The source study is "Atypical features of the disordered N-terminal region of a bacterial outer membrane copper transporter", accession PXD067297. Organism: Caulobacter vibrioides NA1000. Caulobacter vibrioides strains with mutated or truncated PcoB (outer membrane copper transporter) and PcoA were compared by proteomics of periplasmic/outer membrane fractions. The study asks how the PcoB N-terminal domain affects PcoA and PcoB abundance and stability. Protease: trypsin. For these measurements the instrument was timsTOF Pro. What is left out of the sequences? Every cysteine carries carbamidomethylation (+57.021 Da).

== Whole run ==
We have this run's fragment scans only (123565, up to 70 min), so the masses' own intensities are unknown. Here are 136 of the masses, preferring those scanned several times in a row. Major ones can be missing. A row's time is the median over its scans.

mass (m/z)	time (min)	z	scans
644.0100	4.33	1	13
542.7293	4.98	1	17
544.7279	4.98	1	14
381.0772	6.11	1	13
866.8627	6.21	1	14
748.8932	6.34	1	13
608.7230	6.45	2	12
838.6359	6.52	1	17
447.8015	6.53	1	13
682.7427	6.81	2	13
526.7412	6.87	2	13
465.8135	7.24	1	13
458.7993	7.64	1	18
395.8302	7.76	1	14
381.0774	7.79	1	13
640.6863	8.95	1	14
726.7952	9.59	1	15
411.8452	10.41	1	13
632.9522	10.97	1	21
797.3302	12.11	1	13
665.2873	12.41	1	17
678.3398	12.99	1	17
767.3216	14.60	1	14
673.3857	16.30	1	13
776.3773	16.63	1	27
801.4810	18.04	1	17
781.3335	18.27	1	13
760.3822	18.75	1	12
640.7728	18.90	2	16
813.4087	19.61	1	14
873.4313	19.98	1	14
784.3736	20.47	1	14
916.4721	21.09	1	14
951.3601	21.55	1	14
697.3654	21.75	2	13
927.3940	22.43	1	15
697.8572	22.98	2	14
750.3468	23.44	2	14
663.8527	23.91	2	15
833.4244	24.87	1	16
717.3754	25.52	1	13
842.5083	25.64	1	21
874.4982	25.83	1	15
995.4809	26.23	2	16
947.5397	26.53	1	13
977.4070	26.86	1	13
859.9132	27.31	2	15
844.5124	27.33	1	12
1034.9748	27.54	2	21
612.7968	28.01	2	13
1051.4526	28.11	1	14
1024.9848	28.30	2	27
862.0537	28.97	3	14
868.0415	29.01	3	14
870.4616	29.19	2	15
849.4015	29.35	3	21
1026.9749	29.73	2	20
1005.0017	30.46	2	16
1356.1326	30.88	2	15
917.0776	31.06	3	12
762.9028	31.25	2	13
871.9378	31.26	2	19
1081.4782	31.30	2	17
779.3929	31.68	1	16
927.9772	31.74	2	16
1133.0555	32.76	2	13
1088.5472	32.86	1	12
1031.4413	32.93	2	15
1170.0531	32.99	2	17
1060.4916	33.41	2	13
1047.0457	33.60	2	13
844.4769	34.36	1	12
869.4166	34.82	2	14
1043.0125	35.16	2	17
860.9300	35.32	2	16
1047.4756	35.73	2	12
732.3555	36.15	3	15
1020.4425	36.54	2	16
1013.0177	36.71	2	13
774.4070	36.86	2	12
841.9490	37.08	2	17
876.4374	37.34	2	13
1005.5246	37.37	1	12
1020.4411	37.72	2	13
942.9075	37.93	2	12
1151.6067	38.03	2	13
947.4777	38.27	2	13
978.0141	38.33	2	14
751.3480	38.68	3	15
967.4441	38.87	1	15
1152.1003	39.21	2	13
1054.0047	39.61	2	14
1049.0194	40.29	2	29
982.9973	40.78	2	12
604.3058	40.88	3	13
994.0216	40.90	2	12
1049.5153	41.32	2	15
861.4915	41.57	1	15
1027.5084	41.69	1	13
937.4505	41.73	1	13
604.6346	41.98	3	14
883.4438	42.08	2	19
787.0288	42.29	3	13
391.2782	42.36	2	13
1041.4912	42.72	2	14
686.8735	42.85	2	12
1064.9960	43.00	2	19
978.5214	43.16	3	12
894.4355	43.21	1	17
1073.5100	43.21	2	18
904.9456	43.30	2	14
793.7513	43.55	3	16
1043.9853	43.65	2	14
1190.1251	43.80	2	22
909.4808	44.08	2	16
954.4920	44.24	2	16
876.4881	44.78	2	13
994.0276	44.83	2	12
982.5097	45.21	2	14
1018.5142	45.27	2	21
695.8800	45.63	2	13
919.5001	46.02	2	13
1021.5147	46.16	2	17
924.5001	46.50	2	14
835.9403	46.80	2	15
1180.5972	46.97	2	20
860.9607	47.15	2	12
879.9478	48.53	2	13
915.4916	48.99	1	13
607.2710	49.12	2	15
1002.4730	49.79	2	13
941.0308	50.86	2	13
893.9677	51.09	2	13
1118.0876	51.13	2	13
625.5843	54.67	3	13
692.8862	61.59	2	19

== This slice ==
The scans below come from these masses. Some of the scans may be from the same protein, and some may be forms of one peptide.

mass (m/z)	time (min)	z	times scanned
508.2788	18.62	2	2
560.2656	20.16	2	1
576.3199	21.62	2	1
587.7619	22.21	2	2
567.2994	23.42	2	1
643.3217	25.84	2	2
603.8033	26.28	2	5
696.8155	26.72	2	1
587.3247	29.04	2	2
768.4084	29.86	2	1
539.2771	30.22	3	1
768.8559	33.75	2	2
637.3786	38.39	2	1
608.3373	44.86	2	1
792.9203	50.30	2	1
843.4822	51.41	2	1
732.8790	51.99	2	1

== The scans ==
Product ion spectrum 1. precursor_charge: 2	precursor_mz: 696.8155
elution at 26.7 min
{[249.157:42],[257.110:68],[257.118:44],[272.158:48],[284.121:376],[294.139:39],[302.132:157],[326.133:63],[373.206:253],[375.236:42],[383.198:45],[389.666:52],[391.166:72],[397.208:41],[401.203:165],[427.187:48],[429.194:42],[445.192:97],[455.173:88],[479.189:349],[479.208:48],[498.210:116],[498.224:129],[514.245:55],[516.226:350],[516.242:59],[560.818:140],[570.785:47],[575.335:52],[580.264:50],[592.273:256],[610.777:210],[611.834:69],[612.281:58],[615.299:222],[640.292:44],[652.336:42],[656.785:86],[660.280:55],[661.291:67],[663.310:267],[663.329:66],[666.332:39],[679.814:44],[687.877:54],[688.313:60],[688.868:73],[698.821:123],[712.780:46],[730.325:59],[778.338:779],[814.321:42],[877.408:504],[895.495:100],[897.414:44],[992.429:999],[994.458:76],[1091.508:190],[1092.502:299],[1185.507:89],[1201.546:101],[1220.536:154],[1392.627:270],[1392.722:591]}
Fragment matches: y(4) at 479.189; y(5) at 592.273; y(6) at 663.310; y(7) at 778.338; y(7)^2 at 389.666; y(8) at 877.408; y(9) at 992.429; y(10) at 1091.508; y(11) at 1220.536; y(11)^2 at 610.777; y(12)^2 at 661.291; b(3) at 302.132; b(4) at 401.203; b(5) at 516.226; b(6) at 615.299; b(7) at 730.325; b(3)-H2O at 284.121; b(4)-H2O at 383.198; b(5)-H2O at 498.224; a(4) at 373.206; parent-NH3^2 at 688.313; parent at 1392.627; internal-VDVD at 429.194; internal-TEVD at 445.192
Possible identities: {"ATEVDVDALCDGK": "near certain, 99%"}

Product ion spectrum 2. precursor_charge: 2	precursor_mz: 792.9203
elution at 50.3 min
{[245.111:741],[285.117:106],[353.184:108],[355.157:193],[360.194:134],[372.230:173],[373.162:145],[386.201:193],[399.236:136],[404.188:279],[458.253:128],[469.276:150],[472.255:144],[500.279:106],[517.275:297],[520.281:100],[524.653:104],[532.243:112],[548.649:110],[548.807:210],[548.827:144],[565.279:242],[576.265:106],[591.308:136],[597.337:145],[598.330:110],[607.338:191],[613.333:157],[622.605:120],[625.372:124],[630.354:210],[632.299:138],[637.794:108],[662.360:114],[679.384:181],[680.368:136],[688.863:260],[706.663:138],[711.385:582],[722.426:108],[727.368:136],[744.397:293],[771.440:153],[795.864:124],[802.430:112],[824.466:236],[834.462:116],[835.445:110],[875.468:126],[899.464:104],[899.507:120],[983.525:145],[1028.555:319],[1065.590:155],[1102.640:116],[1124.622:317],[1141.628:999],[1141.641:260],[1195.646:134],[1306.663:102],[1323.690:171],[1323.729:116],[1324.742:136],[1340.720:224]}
Fragment matches: y(2) at 245.111; y(3) at 373.162; b(3) at 404.188; b(4) at 517.275; b(5) at 630.354; b(6) at 744.397; b(9) at 1028.555; b(10) at 1141.641; b(12) at 1340.720; y(3)-H2O at 355.157; b(5)-NH3 at 613.333; b(6)-NH3 at 727.368; b(10)-NH3 at 1124.622; b(11)-NH3 at 1195.646; b(12)-NH3 at 1323.690; internal-QLLN at 469.276
Possible identities: {"FQQLLNGLNIAQPE": "near certain, 99%"}

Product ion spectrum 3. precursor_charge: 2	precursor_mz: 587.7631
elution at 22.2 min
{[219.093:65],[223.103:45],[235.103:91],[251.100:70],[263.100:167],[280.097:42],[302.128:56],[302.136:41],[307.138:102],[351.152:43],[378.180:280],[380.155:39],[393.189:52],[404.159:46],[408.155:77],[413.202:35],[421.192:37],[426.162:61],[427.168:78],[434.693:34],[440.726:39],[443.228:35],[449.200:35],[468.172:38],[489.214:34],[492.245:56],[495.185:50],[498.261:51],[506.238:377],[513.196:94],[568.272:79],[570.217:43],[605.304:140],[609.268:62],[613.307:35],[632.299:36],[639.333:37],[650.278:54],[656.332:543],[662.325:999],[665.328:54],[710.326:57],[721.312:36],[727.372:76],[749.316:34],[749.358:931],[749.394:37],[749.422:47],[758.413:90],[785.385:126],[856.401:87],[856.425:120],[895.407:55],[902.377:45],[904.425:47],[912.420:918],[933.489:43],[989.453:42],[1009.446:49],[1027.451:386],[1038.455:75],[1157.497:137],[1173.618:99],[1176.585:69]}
Fragment matches: y(2) at 307.138; y(3) at 378.180; y(4) at 506.238; y(5) at 605.304; y(6) at 662.325; y(7) at 749.358; y(8) at 912.420; y(9) at 1027.451; b(2) at 263.100; b(3) at 426.162; b(4) at 513.196; b(5) at 570.217; y(4)-NH3 at 489.214; y(8)-NH3 at 895.407; y(9)-H2O at 1009.446; b(3)-H2O at 408.155; b(4)-H2O at 495.185; a(2) at 235.103; internal-YS at 251.100
Possible identities: {"FDYSGVQACK": "near certain, 99%"}

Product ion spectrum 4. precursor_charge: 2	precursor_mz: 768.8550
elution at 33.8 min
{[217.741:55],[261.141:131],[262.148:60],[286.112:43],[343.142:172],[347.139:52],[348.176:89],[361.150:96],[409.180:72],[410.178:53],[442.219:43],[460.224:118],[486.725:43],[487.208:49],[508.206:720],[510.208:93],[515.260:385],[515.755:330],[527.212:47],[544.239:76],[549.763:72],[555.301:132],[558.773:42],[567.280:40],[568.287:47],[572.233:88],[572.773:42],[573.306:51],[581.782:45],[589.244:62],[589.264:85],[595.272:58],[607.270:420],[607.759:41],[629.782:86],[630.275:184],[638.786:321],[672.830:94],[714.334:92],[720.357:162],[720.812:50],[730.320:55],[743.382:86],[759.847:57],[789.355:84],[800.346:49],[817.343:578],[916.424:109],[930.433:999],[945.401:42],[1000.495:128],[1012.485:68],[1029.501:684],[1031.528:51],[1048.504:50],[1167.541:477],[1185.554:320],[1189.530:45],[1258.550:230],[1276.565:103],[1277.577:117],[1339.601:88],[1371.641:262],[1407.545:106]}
Fragment matches: y(2) at 261.141; y(3) at 348.176; y(4) at 508.206; y(5) at 607.270; y(6) at 720.357; b(5) at 544.239; b(7) at 817.343; b(7)^2 at 409.180; b(8) at 930.433; b(9) at 1029.501; b(9)^2 at 515.260; b(10) at 1189.530; b(10)^2 at 595.272; b(11) at 1276.565; b(11)^2 at 638.786; y(5)-H2O at 589.264; b(5)-NH3 at 527.212; b(9)-NH3 at 1012.485; b(11)-H2O at 1258.550; b(11)-H2O^2 at 629.782; b(11)-NH3^2 at 630.275; b(12)-H2O at 1371.641; a(7) at 789.355; parent-H2O^2 at 759.847; internal-CSI-H2O at 343.142; internal-VCS at 347.139; internal-CSI at 361.150; internal-IVCS at 460.224; b(11) M+1 at 1277.577
Possible identities: {"DKADNCIIVCSIE": "near certain, 99%"}

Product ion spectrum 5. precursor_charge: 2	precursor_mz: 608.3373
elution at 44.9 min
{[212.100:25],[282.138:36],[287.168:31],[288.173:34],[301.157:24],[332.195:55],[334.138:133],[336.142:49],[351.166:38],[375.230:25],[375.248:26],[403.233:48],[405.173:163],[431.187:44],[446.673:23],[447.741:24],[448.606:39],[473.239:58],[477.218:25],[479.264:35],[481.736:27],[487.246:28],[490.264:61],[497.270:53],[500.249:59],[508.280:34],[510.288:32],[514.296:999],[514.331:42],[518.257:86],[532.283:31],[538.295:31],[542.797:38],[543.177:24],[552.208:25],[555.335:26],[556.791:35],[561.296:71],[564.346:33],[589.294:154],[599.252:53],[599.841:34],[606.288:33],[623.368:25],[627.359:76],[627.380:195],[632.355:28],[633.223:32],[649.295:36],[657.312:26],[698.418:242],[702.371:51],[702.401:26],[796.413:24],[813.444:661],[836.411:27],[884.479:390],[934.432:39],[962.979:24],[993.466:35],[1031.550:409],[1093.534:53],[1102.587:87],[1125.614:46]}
Fragment matches: y(4) at 514.296; y(5) at 627.380; y(6) at 698.418; y(7) at 813.444; y(8) at 884.479; y(9) at 1031.550; y(10) at 1102.587; b(3) at 332.195; b(4) at 403.233; b(5) at 518.257; b(6) at 589.294; b(7) at 702.371; y(4)-NH3 at 497.270; y(7)-NH3 at 796.413; y(10)-H2O^2 at 542.797; b(5)-H2O at 500.249; a(5) at 490.264; a(6) at 561.296; internal-FAD at 334.138; internal-AFAD at 405.173
Possible identities: {"LAFADAIPLER": "near certain, 99%"}

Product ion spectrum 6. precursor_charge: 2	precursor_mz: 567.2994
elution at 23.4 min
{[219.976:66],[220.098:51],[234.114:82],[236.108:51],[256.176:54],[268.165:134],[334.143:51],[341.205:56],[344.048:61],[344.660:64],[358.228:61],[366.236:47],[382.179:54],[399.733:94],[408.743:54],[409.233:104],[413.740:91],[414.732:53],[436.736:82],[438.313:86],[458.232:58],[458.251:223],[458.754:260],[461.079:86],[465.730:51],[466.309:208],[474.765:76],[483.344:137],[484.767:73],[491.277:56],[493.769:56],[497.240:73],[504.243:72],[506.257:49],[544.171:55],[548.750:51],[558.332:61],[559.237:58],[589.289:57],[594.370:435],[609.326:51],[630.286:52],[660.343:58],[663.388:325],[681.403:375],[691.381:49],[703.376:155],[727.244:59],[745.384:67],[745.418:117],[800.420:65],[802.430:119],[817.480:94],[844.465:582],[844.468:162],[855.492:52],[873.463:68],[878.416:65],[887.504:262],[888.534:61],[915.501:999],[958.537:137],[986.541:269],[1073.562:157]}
Fragment matches: y(8) at 878.416; b(2) at 256.176; b(4) at 466.309; b(5) at 594.370; b(6) at 681.403; b(6)^2 at 341.205; b(7) at 844.468; b(8) at 915.501; b(8)^2 at 458.251; b(9) at 986.541; b(9)^2 at 493.769; b(6)-H2O at 663.388; b(7)-H2O^2 at 413.740; b(9)-H2O^2 at 484.767; a(4) at 438.313; a(8) at 887.504; a(9) at 958.537; b(8)^2 M+1 at 458.754
Possible identities: {"VRPLQSYAAE": "near certain, 99%"}

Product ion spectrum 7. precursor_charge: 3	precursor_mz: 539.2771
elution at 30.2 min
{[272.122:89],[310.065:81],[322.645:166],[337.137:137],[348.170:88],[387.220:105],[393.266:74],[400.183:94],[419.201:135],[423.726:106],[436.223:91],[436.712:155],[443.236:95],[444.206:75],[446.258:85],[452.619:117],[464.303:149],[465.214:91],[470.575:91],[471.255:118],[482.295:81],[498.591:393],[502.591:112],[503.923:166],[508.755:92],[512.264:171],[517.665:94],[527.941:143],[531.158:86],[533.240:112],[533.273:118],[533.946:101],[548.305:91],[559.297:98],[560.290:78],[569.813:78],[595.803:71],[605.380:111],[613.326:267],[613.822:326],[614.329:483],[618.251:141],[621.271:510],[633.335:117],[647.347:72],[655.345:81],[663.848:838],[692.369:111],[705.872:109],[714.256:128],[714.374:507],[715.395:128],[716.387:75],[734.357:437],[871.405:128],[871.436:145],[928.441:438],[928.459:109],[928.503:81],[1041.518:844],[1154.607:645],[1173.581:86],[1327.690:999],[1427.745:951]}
Fragment matches: y(6) at 621.271; y(7) at 734.357; y(8) at 871.405; y(9) at 928.441; y(10) at 1041.518; y(11) at 1154.607; y(12)^2 at 613.326; y(13)^2 at 663.848; y(14) at 1427.745; y(14)^2 at 714.374; b(12)^2 at 613.822; y(5)-H2O at 443.236; y(10)-H2O^2 at 512.264; y(13)-NH3^2 at 655.345; y(14)-NH3^2 at 705.872; b(3)-H2O at 272.122; b(5)-H2O at 444.206; parent-H2O^3 at 533.273; internal-TTAL at 387.220; b(12)^2 M+1 at 614.329
Possible identities: {"STTTALIGHLCASAGR": "near certain, 99%"}

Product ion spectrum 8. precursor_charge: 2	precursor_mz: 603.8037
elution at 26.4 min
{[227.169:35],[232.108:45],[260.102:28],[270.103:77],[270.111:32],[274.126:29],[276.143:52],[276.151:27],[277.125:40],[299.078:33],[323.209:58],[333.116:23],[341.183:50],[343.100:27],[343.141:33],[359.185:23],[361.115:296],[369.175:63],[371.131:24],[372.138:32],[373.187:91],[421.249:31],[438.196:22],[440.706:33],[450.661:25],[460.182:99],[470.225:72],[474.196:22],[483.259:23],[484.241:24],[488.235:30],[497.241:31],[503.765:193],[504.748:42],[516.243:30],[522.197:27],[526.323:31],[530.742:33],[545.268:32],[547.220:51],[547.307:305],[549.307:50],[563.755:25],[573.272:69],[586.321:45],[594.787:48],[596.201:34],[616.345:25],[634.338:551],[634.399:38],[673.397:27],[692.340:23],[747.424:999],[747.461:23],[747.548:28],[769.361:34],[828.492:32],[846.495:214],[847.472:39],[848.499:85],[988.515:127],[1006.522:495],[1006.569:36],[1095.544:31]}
Fragment matches: y(2) at 276.151; y(5) at 547.307; y(6) at 634.338; y(7) at 747.424; y(8) at 846.495; y(9) at 1006.522; y(9)^2 at 503.765; b(3) at 361.115; b(4) at 460.182; b(5) at 573.272; y(8)-H2O at 828.492; y(9)-H2O at 988.515; b(3)-H2O at 343.100; a(3) at 333.116; internal-CVL at 373.187
Possible identities: {"AECVLSGTLEK": "near certain, 99%"}

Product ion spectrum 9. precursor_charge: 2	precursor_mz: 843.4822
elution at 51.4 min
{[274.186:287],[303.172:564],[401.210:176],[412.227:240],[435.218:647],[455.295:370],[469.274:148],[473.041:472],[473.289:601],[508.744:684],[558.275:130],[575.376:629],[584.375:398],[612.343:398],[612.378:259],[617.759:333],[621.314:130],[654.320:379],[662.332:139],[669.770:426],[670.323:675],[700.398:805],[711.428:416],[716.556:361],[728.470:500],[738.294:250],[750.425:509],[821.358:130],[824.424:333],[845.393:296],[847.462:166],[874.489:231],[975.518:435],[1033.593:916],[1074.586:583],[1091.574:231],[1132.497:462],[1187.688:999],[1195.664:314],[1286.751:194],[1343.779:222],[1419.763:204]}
Fragment matches: y(7) at 700.398; y(8) at 847.462; y(9) at 975.518; y(10) at 1074.586; y(11) at 1187.688; y(12) at 1286.751; y(13) at 1343.779; b(7) at 612.378; b(8) at 711.428; a(7) at 584.375
Possible identities: {"GTLAGVIVQFGGQTPLK": "very likely, 90%"}

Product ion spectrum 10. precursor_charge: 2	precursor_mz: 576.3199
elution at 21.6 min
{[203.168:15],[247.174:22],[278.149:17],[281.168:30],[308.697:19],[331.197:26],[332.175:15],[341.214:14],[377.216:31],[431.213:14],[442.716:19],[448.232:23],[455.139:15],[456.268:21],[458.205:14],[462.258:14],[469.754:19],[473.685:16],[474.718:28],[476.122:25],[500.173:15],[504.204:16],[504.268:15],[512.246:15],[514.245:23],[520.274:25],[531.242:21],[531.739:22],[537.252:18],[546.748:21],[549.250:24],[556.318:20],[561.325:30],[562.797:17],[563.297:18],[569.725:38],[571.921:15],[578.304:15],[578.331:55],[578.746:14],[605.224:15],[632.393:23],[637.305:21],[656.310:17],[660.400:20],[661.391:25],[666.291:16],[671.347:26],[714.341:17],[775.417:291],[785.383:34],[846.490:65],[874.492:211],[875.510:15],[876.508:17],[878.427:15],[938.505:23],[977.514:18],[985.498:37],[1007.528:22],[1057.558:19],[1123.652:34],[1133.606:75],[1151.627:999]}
Fragment matches: y(2) at 278.149; y(3) at 377.216; y(8) at 938.505; y(8)^2 at 469.754; b(5) at 561.325; b(5)^2 at 281.168; b(6) at 660.400; b(7) at 775.417; b(8) at 874.492; b(4)-NH3 at 431.213; a(6) at 632.393; a(8) at 846.490; parent at 1151.627
Possible identities: {"GRPHIVDVMK": "very likely, 95%"}

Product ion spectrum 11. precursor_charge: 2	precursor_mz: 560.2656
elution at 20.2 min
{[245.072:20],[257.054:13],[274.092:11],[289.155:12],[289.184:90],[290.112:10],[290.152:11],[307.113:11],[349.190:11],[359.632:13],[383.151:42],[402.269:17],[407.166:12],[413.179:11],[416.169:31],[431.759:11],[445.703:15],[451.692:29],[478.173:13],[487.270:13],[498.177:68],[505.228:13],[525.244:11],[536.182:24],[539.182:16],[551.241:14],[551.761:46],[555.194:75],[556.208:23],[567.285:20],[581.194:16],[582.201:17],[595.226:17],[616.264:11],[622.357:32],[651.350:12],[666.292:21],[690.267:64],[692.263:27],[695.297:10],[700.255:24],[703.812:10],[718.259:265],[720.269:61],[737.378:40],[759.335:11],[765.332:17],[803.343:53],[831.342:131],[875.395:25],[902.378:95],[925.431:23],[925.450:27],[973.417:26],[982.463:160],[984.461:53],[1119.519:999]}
Fragment matches: y(3) at 289.184; y(4) at 402.269; y(6) at 622.357; y(7) at 737.378; y(9) at 925.450; y(10) at 982.463; b(4) at 383.151; b(5) at 498.177; b(6) at 555.194; b(7) at 718.259; b(7)^2 at 359.632; b(8) at 831.342; b(8)^2 at 416.169; b(9) at 902.378; b(9)^2 at 451.692; b(10) at 973.417; b(7)-H2O at 700.255; b(8)-H2O^2 at 407.166; a(7) at 690.267; a(8) at 803.343; parent at 1119.519
Possible identities: {"HGGMDGYIAAK": "near certain, 99%"}

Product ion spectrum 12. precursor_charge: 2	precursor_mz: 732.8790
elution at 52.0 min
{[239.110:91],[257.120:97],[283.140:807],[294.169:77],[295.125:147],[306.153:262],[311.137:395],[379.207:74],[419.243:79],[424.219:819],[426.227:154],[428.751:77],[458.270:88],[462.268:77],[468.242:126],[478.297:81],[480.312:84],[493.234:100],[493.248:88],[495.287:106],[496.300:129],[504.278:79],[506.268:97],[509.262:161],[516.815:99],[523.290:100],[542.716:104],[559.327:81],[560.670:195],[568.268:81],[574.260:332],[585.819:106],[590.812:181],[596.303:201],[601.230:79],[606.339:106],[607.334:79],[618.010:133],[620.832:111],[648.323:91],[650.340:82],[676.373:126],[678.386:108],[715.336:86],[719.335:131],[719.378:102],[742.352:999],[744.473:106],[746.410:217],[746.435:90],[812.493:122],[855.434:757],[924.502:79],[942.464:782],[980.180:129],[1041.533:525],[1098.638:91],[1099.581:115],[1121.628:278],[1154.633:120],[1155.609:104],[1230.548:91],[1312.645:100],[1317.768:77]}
Fragment matches: y(2) at 295.125; y(5) at 574.260; y(7) at 742.352; y(8) at 855.434; y(9) at 942.464; y(10) at 1041.533; y(11) at 1154.633; b(2) at 311.137; b(3) at 424.219; b(4) at 523.290; b(10) at 1099.581; b(11)^2 at 585.819; b(12)-H2O^2 at 650.340; a(2) at 283.140; internal-PAH at 306.153
Possible identities: {"FYLVSLPAHAAFE": "near certain, 99%"}

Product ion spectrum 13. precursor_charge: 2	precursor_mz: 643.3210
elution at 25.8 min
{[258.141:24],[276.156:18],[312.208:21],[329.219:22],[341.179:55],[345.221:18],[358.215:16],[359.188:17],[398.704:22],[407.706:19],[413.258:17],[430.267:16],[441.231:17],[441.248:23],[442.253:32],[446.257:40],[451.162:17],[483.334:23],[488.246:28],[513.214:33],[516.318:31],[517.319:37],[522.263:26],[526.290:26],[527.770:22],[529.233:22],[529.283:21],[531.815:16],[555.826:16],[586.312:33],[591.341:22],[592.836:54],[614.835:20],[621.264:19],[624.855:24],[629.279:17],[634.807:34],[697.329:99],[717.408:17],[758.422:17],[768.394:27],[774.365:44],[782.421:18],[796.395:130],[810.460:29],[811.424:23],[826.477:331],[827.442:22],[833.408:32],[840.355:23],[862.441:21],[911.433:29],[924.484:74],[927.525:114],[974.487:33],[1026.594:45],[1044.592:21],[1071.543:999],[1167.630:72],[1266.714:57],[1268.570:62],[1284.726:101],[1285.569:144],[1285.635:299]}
Fragment matches: y(2) at 276.156; y(4) at 446.257; y(7) at 811.424; y(8) at 974.487; y(9) at 1071.543; b(8) at 911.433; y(2)-H2O at 258.141; y(9)-NH3^2 at 527.770; parent-NH3^2 at 634.807; parent at 1285.635; internal-PYDHIA at 697.329
Possible identities: {"DVPYDHIAVKE": "near certain, 98%"}

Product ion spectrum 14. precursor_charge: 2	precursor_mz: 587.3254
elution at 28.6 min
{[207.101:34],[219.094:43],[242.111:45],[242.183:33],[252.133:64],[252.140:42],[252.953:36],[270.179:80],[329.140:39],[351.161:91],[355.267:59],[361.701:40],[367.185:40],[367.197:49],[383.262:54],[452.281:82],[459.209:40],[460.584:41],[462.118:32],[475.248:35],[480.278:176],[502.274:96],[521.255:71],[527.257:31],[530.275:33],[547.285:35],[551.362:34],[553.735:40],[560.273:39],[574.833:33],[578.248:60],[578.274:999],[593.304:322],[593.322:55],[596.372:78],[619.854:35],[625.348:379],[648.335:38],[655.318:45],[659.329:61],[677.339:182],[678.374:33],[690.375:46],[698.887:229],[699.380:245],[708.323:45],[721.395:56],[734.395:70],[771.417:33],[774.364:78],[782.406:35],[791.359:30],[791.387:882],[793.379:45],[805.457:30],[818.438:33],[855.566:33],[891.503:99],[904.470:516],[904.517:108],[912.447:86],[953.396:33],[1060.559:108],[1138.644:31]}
Fragment matches: y(5) at 521.255; y(6) at 578.274; y(7) at 677.339; y(8) at 791.387; y(9) at 904.470; y(10)^2 at 502.274; y(11) at 1060.559; b(3) at 270.179; b(4) at 383.262; b(6) at 596.372; y(6)-H2O at 560.273; y(7)-H2O at 659.329; y(8)-NH3 at 774.364; b(5)-NH3 at 480.278; a(3) at 242.183; a(4) at 355.267
Possible identities: {"LGVINVGDTTGK": "near certain, 99%"}

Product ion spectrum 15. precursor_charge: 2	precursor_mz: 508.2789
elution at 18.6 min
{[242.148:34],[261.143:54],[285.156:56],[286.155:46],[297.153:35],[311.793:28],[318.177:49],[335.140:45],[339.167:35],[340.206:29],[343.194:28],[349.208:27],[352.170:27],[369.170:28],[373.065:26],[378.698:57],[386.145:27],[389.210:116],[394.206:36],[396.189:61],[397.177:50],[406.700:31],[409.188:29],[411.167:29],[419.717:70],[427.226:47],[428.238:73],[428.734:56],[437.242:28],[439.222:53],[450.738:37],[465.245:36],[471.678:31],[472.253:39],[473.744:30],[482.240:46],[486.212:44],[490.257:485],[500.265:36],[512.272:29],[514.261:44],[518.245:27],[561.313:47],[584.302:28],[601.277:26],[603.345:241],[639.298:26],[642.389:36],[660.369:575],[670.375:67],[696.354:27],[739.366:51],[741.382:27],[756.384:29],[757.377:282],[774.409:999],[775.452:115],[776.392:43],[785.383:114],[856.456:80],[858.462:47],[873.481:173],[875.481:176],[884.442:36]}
Fragment matches: y(4) at 318.177; y(5) at 389.210; y(6) at 490.257; y(7) at 603.345; y(8) at 660.369; y(9) at 774.409; y(10) at 873.481; y(10)^2 at 437.242; b(3) at 242.148; y(6)-H2O at 472.253; y(9)-NH3 at 757.377; y(9)-H2O^2 at 378.698; y(10)-NH3 at 856.456; y(10)-H2O^2 at 428.238; y(10)-NH3^2 at 428.734; b(4)-NH3 at 339.167; b(5)-NH3 at 396.189; internal-AVN at 285.156; internal-GLTA at 343.194
Possible identities: {"AAVNGLTAGGGK": "near certain, 99%"}

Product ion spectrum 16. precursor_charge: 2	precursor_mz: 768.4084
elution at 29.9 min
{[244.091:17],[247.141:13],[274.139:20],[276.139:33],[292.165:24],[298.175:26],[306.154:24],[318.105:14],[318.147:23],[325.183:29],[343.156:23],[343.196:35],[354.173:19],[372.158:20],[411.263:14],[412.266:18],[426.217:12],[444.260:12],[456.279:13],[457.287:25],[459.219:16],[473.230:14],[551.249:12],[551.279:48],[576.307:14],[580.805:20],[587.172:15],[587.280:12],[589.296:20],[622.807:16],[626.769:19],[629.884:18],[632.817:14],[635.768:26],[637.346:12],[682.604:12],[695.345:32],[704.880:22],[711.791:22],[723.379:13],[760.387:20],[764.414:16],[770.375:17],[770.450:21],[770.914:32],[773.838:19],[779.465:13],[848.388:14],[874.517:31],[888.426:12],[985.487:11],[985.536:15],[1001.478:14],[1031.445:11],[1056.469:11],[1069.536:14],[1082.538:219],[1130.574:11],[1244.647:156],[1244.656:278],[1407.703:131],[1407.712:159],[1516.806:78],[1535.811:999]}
Fragment matches: y(5) at 551.279; y(8) at 874.517; y(12) at 1244.656; y(13) at 1407.712; b(2) at 292.165; b(9) at 985.536; b(13)^2 at 695.345; y(11)-NH3 at 1130.574; b(10)-NH3 at 1069.536; parent at 1535.811
Possible identities: {"KYPGSEPLLTTAMK": "toss-up, 40%"}

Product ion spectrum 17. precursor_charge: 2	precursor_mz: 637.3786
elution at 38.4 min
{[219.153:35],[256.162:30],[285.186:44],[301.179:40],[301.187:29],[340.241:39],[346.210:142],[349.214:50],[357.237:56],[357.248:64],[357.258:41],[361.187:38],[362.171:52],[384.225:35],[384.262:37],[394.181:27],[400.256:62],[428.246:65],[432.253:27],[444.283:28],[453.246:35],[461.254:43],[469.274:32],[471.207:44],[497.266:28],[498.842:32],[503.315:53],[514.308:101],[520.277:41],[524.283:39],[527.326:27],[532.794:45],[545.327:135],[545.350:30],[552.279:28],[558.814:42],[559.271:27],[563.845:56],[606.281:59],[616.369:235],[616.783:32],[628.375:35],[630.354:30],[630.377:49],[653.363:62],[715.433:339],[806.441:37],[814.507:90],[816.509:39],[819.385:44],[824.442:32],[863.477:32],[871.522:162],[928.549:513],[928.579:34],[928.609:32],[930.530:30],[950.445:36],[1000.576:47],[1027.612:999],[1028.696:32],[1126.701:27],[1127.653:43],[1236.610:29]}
Fragment matches: y(3) at 357.248; y(4) at 444.283; y(5) at 545.327; y(6) at 616.369; y(7) at 715.433; y(8) at 814.507; y(9) at 871.522; y(10) at 928.549; y(11) at 1027.612; y(11)^2 at 514.308; y(12) at 1126.701; y(12)^2 at 563.845; b(3) at 346.210; b(12) at 1127.653; y(5)-H2O at 527.326; y(7)-H2O^2 at 349.214; a(2) at 219.153; parent-H2O^2 at 628.375
Possible identities: {"FVVGGVVATSPIK": "near certain, 99%"}

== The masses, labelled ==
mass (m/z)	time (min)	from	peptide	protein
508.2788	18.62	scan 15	AAVNGLTAGGGK	murD
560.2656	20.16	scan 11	HGGMDGYIAAK	murD
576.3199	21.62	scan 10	GRPHIVDVMK	carB
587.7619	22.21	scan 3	FDYSGVQACK	carB
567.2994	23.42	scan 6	VRPLQSYAAE	carB
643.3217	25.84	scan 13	DVPYDHIAVKE	carB
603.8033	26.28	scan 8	AECVLSGTLEK	murD
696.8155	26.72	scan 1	ATEVDVDALCDGK	carB
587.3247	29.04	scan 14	LGVINVGDTTGK	kduI
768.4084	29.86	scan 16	KYPGSEPLLTTAMK (only a guess)	carB, if the peptide is right
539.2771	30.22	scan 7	STTTALIGHLCASAGR	murD
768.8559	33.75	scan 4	DKADNCIIVCSIE	carB
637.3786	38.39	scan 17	FVVGGVVATSPIK	kduI
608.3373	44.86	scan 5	LAFADAIPLER	kduI
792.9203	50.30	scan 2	FQQLLNGLNIAQPE	carB
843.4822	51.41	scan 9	GTLAGVIVQFGGQTPLK	carB
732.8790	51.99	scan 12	FYLVSLPAHAAFE	kduI

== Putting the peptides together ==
- Scans 1, 2, 3, 4, 6, 9, 10 and 13: 8 peptides of Carbamoyl phosphate synthase large chain (carB, Q9A4D6). These scans cover residues 26-35, 223-235, 645-661, 690-703, 771-783, 898-908, 1023-1032 and 1090-1099 of its 1099 residues. Scan 16 may belong here too.
- Scans 5, 12, 14 and 17: 4 peptides of 4-deoxy-L-threo-5-hexosulose-uronate ketol-isomerase (kduI, B8H5V5). These scans cover residues 47-59, 80-91, 127-139 and 143-153 of its 279 residues.
- Scans 7, 8, 11 and 15: 4 peptides of UDP-N-acetylmuramoylalanine--D-glutamate ligase (murD, B8H096). These scans cover residues 128-143, 200-210, 404-414 and 456-467 of its 471 residues.